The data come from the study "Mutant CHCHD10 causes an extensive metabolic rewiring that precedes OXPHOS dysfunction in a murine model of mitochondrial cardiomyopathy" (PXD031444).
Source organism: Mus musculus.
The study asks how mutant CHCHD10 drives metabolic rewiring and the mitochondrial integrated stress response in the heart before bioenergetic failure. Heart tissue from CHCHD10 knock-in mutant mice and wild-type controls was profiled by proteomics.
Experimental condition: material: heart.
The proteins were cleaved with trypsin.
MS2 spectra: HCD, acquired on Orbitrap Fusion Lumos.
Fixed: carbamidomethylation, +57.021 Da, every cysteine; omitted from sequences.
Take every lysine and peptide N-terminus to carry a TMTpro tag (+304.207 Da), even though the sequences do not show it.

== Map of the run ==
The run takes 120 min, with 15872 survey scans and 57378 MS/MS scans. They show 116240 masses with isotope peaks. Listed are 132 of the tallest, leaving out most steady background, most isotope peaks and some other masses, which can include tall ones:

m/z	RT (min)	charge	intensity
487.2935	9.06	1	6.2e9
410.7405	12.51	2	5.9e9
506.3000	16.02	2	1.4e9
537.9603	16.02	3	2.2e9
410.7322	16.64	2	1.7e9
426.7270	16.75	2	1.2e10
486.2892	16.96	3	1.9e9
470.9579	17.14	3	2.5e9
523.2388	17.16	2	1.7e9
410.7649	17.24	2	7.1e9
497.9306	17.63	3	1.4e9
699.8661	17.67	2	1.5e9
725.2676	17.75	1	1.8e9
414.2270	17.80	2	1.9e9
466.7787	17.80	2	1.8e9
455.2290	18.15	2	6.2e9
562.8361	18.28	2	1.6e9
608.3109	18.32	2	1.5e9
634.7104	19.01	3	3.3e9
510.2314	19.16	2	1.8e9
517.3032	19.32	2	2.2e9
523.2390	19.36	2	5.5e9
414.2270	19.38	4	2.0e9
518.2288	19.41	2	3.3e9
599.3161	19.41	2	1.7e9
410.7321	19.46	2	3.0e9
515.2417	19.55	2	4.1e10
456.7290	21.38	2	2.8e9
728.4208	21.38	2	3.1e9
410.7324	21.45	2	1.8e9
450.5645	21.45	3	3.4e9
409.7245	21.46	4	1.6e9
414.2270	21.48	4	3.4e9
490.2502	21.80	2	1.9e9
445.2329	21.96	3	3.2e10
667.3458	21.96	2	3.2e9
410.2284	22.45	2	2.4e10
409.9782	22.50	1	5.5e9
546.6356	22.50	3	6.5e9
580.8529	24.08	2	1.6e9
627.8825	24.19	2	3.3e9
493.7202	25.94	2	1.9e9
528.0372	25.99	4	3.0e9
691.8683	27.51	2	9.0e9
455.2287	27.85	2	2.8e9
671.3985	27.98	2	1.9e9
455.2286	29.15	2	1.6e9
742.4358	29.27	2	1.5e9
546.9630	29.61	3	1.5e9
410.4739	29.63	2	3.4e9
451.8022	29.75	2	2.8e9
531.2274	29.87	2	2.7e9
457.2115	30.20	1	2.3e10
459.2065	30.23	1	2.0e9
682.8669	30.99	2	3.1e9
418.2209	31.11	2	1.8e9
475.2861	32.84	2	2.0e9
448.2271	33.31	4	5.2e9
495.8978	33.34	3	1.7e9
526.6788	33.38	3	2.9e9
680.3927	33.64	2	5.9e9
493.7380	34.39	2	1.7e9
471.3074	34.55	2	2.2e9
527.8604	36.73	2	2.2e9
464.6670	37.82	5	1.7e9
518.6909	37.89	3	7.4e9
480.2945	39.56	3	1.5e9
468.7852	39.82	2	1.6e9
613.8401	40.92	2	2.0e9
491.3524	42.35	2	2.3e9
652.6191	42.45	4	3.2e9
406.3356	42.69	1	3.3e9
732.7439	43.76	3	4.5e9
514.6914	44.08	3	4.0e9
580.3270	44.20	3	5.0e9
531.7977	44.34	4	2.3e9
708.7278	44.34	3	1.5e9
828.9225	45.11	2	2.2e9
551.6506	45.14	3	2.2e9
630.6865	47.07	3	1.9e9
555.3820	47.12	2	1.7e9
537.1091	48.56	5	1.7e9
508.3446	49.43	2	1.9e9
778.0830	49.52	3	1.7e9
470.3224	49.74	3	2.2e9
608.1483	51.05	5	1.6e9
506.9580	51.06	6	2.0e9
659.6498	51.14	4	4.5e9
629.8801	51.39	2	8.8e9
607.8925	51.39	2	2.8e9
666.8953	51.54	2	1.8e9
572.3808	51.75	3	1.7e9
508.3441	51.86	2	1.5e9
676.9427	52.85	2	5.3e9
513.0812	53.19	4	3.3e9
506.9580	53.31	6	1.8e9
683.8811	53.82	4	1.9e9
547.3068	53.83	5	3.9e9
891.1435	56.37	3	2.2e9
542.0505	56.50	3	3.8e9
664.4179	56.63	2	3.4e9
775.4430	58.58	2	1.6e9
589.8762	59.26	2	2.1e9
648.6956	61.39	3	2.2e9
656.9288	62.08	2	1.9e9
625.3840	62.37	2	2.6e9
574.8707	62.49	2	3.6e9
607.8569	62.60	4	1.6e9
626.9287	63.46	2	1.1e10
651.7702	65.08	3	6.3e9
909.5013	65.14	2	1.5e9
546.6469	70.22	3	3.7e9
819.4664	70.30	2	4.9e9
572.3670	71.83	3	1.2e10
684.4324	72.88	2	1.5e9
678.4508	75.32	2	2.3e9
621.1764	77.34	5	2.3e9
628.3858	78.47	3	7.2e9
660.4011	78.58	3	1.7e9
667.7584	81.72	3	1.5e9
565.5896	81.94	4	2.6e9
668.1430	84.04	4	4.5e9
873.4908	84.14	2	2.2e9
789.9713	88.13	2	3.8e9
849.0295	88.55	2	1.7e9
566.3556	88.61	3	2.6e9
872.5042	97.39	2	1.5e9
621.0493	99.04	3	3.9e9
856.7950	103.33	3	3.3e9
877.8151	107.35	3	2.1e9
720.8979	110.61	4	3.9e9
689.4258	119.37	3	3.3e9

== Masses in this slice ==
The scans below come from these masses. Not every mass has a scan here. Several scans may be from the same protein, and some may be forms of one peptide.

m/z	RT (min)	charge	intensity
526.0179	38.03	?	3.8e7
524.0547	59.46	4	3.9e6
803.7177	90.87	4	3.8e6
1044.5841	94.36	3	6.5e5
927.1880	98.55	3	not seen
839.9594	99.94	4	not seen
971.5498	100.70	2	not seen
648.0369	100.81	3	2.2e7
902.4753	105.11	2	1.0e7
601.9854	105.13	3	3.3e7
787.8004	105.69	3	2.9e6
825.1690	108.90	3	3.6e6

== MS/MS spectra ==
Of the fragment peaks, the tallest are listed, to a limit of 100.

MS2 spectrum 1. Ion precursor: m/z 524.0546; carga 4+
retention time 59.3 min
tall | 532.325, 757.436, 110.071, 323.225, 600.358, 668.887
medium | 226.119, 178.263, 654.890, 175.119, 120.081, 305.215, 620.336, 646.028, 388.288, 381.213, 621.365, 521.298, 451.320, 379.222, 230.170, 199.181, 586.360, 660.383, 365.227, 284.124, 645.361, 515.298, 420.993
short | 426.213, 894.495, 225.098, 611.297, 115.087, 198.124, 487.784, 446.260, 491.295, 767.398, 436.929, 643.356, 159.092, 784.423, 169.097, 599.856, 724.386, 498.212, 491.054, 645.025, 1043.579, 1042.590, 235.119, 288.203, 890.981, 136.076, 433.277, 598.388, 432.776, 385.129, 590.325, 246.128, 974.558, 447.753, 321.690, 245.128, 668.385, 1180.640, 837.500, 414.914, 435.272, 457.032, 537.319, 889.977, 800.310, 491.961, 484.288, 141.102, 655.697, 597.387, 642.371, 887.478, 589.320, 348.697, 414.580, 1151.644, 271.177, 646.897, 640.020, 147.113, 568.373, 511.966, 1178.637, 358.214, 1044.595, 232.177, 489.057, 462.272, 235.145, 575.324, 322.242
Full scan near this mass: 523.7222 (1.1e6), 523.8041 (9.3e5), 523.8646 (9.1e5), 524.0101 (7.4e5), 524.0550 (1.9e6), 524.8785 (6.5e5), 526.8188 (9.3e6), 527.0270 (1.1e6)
Assignment: WEFKHPQPFLR [firm, 99%]
From: Bifunctional glutamate/proline--tRNA ligase (Eprs1, Q8CGC7)
Matched peaks: imm H at 110.07, imm F at 120.08, imm W at 159.09, y1 at 175.12, int(PQ-CO) at 198.12, int(PQ) at 226.12, int(HP) at 235.12, int(PF) at 245.13, y2-NH3 at 271.18, y2 at 288.20, whole tag at 305.22, int(PFL) at 358.21, y6++ at 379.22, y3 at 435.27, b5+++ at 446.26, y7++ at 447.75, b1 at 491.30, y9+++ at 491.96, y4-NH3 at 515.30, b7+++ at 521.30, y4 at 532.33, b4++ at 600.36, b2 at 620.34, y5-NH3 at 643.36, y5 at 660.38, b5++ at 668.89, y6 at 757.44, b3 at 767.40, y7 at 894.50

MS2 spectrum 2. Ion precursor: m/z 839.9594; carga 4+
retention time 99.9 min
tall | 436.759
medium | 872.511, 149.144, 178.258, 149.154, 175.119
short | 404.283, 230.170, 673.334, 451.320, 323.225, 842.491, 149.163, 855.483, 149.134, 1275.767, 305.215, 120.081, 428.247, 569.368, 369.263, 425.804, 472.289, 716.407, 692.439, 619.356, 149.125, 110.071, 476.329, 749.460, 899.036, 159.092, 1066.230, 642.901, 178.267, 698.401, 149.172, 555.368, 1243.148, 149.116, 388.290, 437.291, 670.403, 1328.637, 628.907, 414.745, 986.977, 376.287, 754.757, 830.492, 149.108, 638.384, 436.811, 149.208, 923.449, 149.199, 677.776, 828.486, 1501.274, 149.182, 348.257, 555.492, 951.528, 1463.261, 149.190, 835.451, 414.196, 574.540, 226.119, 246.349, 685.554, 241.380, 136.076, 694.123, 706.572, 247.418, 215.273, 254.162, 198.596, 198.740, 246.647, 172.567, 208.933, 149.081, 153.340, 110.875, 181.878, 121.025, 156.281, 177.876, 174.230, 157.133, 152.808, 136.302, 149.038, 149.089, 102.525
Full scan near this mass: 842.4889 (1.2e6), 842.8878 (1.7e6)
Assignment: KLTWFVNEGLVDGWDDPRFPTVR at M+1 [firm, 99%]
From: Bifunctional glutamate/proline--tRNA ligase (Eprs1, Q8CGC7)
Matched peaks: imm F at 120.08, imm W at 159.09, y1 at 175.12, int(PR) at 254.16, whole tag at 305.22, b1++ at 369.26, int(NEGL) at 414.20, b2++ at 425.80, y7-NH3++ at 428.25, y7++ at 436.76, y4 at 472.29, b3++ at 476.33, b4++ at 569.37, y5 at 619.36, b5++ at 642.90, y11++ at 673.33, b6++ at 692.44, int(PRFPTV) at 698.40, b7++ at 749.46, precursor-NH3++++ at 835.45, b9++ at 842.49, y7-NH3 at 855.48, y7 at 872.51, b10++ at 899.04, y17++ at 986.98, y11-NH3 at 1328.64

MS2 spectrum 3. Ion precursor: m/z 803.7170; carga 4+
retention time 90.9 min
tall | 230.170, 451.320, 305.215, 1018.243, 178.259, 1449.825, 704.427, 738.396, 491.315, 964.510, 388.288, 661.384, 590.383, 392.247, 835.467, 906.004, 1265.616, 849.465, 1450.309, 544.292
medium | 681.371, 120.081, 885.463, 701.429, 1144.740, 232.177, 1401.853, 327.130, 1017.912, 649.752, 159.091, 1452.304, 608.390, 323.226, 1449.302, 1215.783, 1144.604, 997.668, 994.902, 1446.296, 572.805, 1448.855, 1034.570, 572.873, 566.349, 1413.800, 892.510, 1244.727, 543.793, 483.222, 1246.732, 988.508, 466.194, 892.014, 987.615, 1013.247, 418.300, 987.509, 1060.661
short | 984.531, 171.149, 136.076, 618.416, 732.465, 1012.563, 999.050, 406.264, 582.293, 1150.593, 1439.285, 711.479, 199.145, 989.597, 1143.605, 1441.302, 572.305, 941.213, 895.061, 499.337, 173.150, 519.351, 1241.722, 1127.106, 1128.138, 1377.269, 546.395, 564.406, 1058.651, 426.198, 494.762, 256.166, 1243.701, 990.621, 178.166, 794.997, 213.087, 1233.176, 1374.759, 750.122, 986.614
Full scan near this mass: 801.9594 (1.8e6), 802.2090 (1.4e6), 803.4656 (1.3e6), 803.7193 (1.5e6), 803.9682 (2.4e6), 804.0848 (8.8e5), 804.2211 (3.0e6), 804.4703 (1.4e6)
Assignment: SVVNMEWDKIWAFNKK [firm, 99%]
From: Bifunctional glutamate/proline--tRNA ligase (Eprs1, Q8CGC7)
Matched peaks: imm F at 120.08, imm W at 159.09, whole tag at 305.22, b1 at 392.25, y1 at 451.32, b2 at 491.32, y3++ at 499.34, y4++ at 572.87, b3 at 590.38, y5++ at 608.39, y8+++ at 649.75, y6++ at 701.43, b4 at 704.43, y10+++ at 750.12, b5 at 835.47, b9++ at 849.47, b10++ at 906.00, b6 at 964.51, y3 at 997.67, b11++ at 999.05, b12++ at 1034.57, y4 at 1144.74, b7 at 1150.59, y5 at 1215.78, b8 at 1265.62, y6 at 1401.85

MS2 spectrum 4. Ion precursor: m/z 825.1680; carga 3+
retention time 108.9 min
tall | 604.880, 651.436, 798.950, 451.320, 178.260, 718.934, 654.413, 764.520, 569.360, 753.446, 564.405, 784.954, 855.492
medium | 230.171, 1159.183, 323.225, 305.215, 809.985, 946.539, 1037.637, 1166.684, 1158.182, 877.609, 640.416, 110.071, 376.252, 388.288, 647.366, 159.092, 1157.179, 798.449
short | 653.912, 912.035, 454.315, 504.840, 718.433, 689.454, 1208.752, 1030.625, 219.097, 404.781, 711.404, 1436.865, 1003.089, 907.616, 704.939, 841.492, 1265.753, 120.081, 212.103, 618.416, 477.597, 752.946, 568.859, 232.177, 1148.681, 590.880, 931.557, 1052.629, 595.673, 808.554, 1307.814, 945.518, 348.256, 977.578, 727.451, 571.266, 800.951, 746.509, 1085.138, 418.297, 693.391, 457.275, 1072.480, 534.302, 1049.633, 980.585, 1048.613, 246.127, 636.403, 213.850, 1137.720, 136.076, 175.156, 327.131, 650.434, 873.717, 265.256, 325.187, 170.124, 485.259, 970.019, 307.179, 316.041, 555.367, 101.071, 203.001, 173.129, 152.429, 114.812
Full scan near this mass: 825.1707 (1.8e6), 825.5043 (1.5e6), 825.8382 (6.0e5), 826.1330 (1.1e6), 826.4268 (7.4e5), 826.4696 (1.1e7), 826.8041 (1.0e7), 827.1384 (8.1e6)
Assignment: AKVTEAVECLLSLK [firm, 99%]
From: Bifunctional glutamate/proline--tRNA ligase (Eprs1, Q8CGC7)
Matched peaks: whole tag at 305.22, a1 at 348.26, b1 at 376.25, b2++ at 404.78, y1 at 451.32, b3++ at 454.32, b4++ at 504.84, y2 at 564.41, b5++ at 569.36, b6++ at 604.88, y3 at 651.44, b7++ at 654.41, b8++ at 718.93, y4-H2O at 746.51, y4 at 764.52, b9++ at 798.95, b2 at 808.55, b10++ at 855.49, y5 at 877.61, b3 at 907.62, b11++ at 912.04, b12-H2O++ at 946.54, b13-H2O++ at 1003.09, y6 at 1037.64, y13++ at 1049.63, b5 at 1137.72, y7 at 1166.68, b6 at 1208.75, y8 at 1265.75, b7 at 1307.81, b8 at 1436.87

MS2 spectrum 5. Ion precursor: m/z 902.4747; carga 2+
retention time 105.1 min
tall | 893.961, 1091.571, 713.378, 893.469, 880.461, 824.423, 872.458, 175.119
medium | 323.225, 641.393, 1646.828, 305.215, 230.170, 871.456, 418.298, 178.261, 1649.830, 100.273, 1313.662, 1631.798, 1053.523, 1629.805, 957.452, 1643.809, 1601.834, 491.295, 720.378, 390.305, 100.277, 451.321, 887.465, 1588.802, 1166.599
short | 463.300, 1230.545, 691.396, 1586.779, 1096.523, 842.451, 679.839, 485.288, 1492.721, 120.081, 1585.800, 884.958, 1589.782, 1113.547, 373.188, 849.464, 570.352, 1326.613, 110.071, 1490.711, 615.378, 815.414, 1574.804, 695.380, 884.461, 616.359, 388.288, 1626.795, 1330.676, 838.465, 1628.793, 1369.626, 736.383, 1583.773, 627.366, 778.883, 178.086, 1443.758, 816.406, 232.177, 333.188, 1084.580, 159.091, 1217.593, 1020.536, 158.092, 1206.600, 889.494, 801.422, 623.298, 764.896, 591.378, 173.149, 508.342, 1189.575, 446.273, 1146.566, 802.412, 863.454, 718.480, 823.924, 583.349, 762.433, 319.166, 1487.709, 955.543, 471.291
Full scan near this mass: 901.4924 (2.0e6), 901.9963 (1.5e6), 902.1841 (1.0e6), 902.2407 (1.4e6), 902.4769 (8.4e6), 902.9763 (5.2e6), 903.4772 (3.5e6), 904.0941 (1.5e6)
Assignment: WFGFLEAQQAFR [good, 90%]
From: Bifunctional glutamate/proline--tRNA ligase (Eprs1, Q8CGC7)
Matched peaks: imm F at 120.08, y1-NH3 at 158.09, imm W at 159.09, y1 at 175.12, whole tag at 305.22, a1 at 463.30, b1 at 491.30, b3 at 695.38, y6 at 720.38, b4 at 842.45, precursor-H2O++ at 893.47, precursor-NH3++ at 893.96, b5 at 955.54, b6 at 1084.58, y9-H2O at 1091.57, y10 at 1166.60, y11 at 1313.66

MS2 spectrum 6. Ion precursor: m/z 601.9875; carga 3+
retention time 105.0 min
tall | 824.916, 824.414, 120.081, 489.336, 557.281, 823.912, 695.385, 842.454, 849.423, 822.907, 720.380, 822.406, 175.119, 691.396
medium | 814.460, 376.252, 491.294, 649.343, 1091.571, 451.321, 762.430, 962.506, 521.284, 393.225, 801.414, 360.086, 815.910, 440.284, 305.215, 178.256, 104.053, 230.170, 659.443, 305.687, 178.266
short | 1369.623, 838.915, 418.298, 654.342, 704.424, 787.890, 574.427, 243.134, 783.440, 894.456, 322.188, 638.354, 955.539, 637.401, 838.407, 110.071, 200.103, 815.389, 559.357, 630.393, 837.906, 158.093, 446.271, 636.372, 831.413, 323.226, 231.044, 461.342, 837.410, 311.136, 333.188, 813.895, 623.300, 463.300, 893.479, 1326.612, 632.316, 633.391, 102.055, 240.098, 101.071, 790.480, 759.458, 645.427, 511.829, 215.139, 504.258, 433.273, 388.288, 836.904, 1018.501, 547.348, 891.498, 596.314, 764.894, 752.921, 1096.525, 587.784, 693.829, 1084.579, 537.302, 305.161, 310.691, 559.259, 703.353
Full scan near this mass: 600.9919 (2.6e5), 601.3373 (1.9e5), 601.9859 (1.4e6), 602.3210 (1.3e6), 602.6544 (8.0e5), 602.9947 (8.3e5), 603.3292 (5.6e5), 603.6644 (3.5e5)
Same neutral mass as scan 5, in a different charge state and at about the same time. Shared peaks include that scan's b1, b3, b4, b5, b6, y1 and y6.
Assignment: WFGFLEAQQAFR [firm, 99%]
From: Bifunctional glutamate/proline--tRNA ligase (Eprs1, Q8CGC7)
Matched peaks: imm Q at 101.07, imm E at 102.06, imm F at 120.08, y1-NH3 at 158.09, y1 at 175.12, y2-NH3 at 305.16, whole tag at 305.22, y2 at 322.19, y3 at 393.23, a1 at 463.30, b1 at 491.29, y4-NH3 at 504.26, y4 at 521.28, precursor-NH3+++ at 596.31, y5-NH3 at 632.32, y5 at 649.34, b3 at 695.39, y6-NH3 at 703.35, y6 at 720.38, a4 at 814.46, y7-H2O at 831.41, b4 at 842.45, y7 at 849.42, b5 at 955.54, y8 at 962.51, b6 at 1084.58, y9-H2O at 1091.57

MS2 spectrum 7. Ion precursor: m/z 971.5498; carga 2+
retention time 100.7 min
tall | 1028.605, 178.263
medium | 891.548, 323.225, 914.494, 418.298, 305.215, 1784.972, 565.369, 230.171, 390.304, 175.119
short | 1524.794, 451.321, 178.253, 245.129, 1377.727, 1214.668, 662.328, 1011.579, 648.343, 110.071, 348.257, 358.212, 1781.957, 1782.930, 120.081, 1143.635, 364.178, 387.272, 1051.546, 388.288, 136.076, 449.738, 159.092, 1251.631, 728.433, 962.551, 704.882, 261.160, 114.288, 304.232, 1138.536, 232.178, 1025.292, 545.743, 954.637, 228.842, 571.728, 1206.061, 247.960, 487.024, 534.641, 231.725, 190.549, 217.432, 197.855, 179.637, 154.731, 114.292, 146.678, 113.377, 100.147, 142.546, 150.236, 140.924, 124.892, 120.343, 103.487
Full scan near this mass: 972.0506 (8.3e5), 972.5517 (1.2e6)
Assignment: LFYADHPFIFLVR [firm, 99%]
From: Serpin H1 (Serpinh1, P19324)
Matched peaks: imm H at 110.07, imm F at 120.08, imm Y at 136.08, y1 at 175.12, int(PF) at 245.13, int(FI) at 261.16, whole tag at 305.22, int(PFI) at 358.21, y3 at 387.27, a1 at 390.30, b1 at 418.30, b2 at 565.37, b8++ at 648.34, b9++ at 704.88, b3 at 728.43, y7 at 891.55, b5 at 914.49, precursor-H2O++ at 962.55, y8-NH3 at 1011.58, y8 at 1028.61, b6 at 1051.55, y9 at 1143.64, y10 at 1214.67, y11 at 1377.73, y12 at 1524.79

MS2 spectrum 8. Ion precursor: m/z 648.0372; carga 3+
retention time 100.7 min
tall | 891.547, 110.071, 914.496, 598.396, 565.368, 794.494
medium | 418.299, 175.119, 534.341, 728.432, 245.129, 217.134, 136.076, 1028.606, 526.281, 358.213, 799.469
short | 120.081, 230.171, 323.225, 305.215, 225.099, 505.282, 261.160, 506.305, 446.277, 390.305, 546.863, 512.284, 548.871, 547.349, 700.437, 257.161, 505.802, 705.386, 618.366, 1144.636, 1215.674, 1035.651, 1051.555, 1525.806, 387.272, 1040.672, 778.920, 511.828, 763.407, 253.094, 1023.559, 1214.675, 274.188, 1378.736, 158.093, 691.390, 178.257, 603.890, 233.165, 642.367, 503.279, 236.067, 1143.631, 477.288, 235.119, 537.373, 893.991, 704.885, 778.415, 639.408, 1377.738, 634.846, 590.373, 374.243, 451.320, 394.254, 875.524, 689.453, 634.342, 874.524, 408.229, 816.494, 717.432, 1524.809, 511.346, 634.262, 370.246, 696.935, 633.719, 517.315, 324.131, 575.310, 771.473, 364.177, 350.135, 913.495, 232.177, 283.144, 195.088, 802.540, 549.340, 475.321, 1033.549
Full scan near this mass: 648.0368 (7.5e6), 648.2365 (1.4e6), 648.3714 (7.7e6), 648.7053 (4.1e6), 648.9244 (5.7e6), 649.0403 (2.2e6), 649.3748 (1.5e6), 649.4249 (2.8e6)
Same neutral mass as scan 7, at another charge and at about the same time. Shared peaks include that scan's y1, y3, y7, y8, y9, y10, y11 and y12.
Assignment: LFYADHPFIFLVR [firm, 99%]
From: Serpin H1 (Serpinh1, P19324)
Matched peaks: imm H at 110.07, imm F at 120.08, imm Y at 136.08, y1-NH3 at 158.09, y1 at 175.12, int(PF-CO) at 217.13, int(DH-CO) at 225.10, int(FI-CO) at 233.17, int(HP) at 235.12, int(PF) at 245.13, int(DH) at 253.09, y2-NH3 at 257.16, int(FI) at 261.16, y2 at 274.19, whole tag at 305.22, int(ADH) at 324.13, int(YAD) at 350.14, int(PFI) at 358.21, y3-NH3 at 370.25, int(IFL) at 374.24, y3 at 387.27, a1 at 390.31, int(FIF) at 408.23, b1 at 418.30, y7++ at 446.28, int(PFIF) at 505.28, y4-NH3 at 517.32, b6++ at 526.28, y4 at 534.34, a2 at 537.37, b2 at 565.37, int(PFIFL) at 618.37, precursor-NH3+++ at 642.37, a3 at 700.44, b9++ at 704.89, b9++ isotope at 705.39, int(PFIFLV) at 717.43, b3 at 728.43, a4 at 771.47, b10++ at 778.42, b10++ isotope at 778.92, y6 at 794.49, b4 at 799.47, y7-NH3 at 874.52, y7-NH3 isotope at 875.52, y7 at 891.55, b5 at 914.50, a6 at 1023.56, y8 at 1028.61, b6-H2O at 1033.55, b6 at 1051.56, y9 at 1143.63, y10 at 1214.68, y10 isotope at 1215.67, y11 at 1377.74, y11 isotope at 1378.74, y12 at 1524.81

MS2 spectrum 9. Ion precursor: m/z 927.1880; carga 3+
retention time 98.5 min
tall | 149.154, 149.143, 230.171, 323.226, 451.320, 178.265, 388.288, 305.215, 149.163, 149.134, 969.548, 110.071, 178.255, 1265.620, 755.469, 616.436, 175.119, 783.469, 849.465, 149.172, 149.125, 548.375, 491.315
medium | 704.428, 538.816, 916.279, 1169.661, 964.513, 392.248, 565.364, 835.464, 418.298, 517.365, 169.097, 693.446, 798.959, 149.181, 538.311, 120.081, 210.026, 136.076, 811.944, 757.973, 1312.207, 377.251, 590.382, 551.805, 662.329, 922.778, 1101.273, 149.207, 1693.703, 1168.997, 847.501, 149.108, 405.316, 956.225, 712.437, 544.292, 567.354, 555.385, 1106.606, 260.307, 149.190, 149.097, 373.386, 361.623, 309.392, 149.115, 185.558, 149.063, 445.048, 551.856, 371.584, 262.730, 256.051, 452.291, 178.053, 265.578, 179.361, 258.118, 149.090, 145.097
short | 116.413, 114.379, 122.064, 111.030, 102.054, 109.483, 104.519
Relative to scan 3, this peptide measures about 432.30 Da lighter. Shared peaks include scan 3's b2, b3, b4, b5, b6, b8, b9++ and y1. Shifted by that mass: scan 3's y3 to 565.36 (y2 here), y4 to 712.44 (y3 here), y5 to 783.47 (y4 here), y6 to 969.55 (y5 here).
Assignment: SVVNMEWDKIWAFNK [firm, 99%]
From: Bifunctional glutamate/proline--tRNA ligase (Eprs1, Q8CGC7)
Matched peaks: imm E at 102.05, imm F at 120.08, whole tag at 305.22, b1 at 392.25, y1 at 451.32, b2 at 491.32, y2 at 565.36, b3 at 590.38, b4 at 704.43, y3 at 712.44, y7++ at 757.97, y4 at 783.47, b5 at 835.46, b9++ at 849.47, b6 at 964.51, y5 at 969.55, b8 at 1265.62

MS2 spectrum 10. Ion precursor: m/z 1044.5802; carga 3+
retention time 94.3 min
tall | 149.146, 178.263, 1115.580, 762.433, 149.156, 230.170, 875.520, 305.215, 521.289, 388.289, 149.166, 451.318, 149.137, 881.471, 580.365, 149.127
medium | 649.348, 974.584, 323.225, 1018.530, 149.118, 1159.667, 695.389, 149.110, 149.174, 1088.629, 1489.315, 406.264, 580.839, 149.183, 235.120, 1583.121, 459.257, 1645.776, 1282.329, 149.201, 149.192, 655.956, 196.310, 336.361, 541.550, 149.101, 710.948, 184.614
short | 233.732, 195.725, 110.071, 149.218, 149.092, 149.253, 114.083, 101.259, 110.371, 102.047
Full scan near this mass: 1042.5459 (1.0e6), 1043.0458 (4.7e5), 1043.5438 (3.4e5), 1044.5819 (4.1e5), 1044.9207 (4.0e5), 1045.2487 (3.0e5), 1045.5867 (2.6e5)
Assignment: TDGALLVNAMFFKPHWDEK [firm, 99%]
From: Serpin H1 (Serpinh1, P19324)
Matched peaks: imm H at 110.07, whole tag at 305.22, b1 at 406.26, y1 at 451.32, b2 at 521.29, y2 at 580.37, b4 at 649.35, y3 at 695.39, b5 at 762.43, b6 at 875.52, y4 at 881.47, b7 at 974.58, y5 at 1018.53, b8 at 1088.63, y6 at 1115.58, b9 at 1159.67

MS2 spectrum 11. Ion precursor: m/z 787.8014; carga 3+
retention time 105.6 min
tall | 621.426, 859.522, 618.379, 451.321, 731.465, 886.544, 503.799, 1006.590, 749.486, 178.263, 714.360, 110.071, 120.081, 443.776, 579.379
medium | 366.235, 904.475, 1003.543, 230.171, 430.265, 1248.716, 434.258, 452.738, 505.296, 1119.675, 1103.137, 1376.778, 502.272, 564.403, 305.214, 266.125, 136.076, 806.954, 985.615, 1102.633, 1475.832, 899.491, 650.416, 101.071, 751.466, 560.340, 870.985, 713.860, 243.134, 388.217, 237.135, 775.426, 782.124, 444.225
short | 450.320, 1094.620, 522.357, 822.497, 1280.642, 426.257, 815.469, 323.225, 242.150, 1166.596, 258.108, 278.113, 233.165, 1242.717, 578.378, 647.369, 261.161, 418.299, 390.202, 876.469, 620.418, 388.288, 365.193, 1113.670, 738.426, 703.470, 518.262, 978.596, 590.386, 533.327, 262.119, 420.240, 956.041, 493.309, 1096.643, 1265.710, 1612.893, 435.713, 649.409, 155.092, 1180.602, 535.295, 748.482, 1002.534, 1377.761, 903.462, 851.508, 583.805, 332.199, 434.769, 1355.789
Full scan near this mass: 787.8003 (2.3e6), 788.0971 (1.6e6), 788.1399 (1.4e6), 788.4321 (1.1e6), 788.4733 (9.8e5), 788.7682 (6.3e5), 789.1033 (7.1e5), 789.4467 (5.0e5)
Assignment: EALIQFLEQVHQGIK [firm, 99%]
From: Carboxypeptidase N catalytic chain (Cpn1, Q9JJN5)
Matched peaks: imm Q at 101.07, imm H at 110.07, imm F at 120.08, int(FL-CO) at 233.17, int(VH) at 237.14, int(IQ) at 242.15, int(LE) at 243.13, int(EQ) at 258.11, int(FL) at 261.16, int(HQ) at 266.13, whole tag at 305.21, int(QVH) at 365.19, int(FLE) at 390.20, b1 at 434.26, y5++ at 443.78, y1 at 451.32, y6++ at 493.31, b2 at 505.30, int(QFLE) at 518.26, y2 at 564.40, a3 at 590.39, b3 at 618.38, y3 at 621.43, a4 at 703.47, b4 at 731.47, y4 at 749.49, precursor-NH3+++ at 782.12, b11++ at 806.95, b5 at 859.52, b12++ at 870.99, y5 at 886.54, b13++ at 899.49, b14++ at 956.04, a6 at 978.60, y6 at 985.62, b6 at 1006.59, y7-NH3 at 1096.64, y7 at 1113.67, b7 at 1119.68, y8 at 1242.72, b8 at 1248.72, y9 at 1355.79, b9 at 1376.78, b10 at 1475.83, b11 at 1612.89
Probably co-isolated: DINQEVYNFLATAGAK (3+, m/z 788.10): y2 at 522.36, b2 at 533.33, y3 at 579.38, b3 at 647.37, y4 at 650.42, y5 at 751.47, b4 at 775.43, y6 at 822.50, b5 at 904.48, b6 at 1003.54, b7 at 1166.60, b8 at 1280.64

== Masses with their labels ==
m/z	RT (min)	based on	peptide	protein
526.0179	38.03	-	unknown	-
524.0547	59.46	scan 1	WEFKHPQPFLR	Eprs1
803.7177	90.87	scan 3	SVVNMEWDKIWAFNKK	Eprs1
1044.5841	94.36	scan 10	TDGALLVNAMFFKPHWDEK	Serpinh1
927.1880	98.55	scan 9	SVVNMEWDKIWAFNK	Eprs1
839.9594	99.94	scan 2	KLTWFVNEGLVDGWDDPRFPTVR at M+1	Eprs1
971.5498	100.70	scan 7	LFYADHPFIFLVR	Serpinh1
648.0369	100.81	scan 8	LFYADHPFIFLVR	Serpinh1
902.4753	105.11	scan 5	WFGFLEAQQAFR	Eprs1
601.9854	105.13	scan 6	WFGFLEAQQAFR	Eprs1
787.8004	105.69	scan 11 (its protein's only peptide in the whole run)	EALIQFLEQVHQGIK	Cpn1 (rests on one peptide)
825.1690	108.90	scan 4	AKVTEAVECLLSLK	Eprs1

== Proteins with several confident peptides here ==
- Scans 1, 2, 3, 4, 5, 6 and 9: 6 peptides of Bifunctional glutamate/proline--tRNA ligase (Eprs1, Q8CGC7). These scans cover residues 150-161, 437-459, 483-498, 848-861 and 1153-1163 of its 1512 residues.
- Scans 7, 8 and 10: 2 peptides of Serpin H1 (Serpinh1, P19324). These scans cover residues 194-212 and 380-392 of its 417 residues.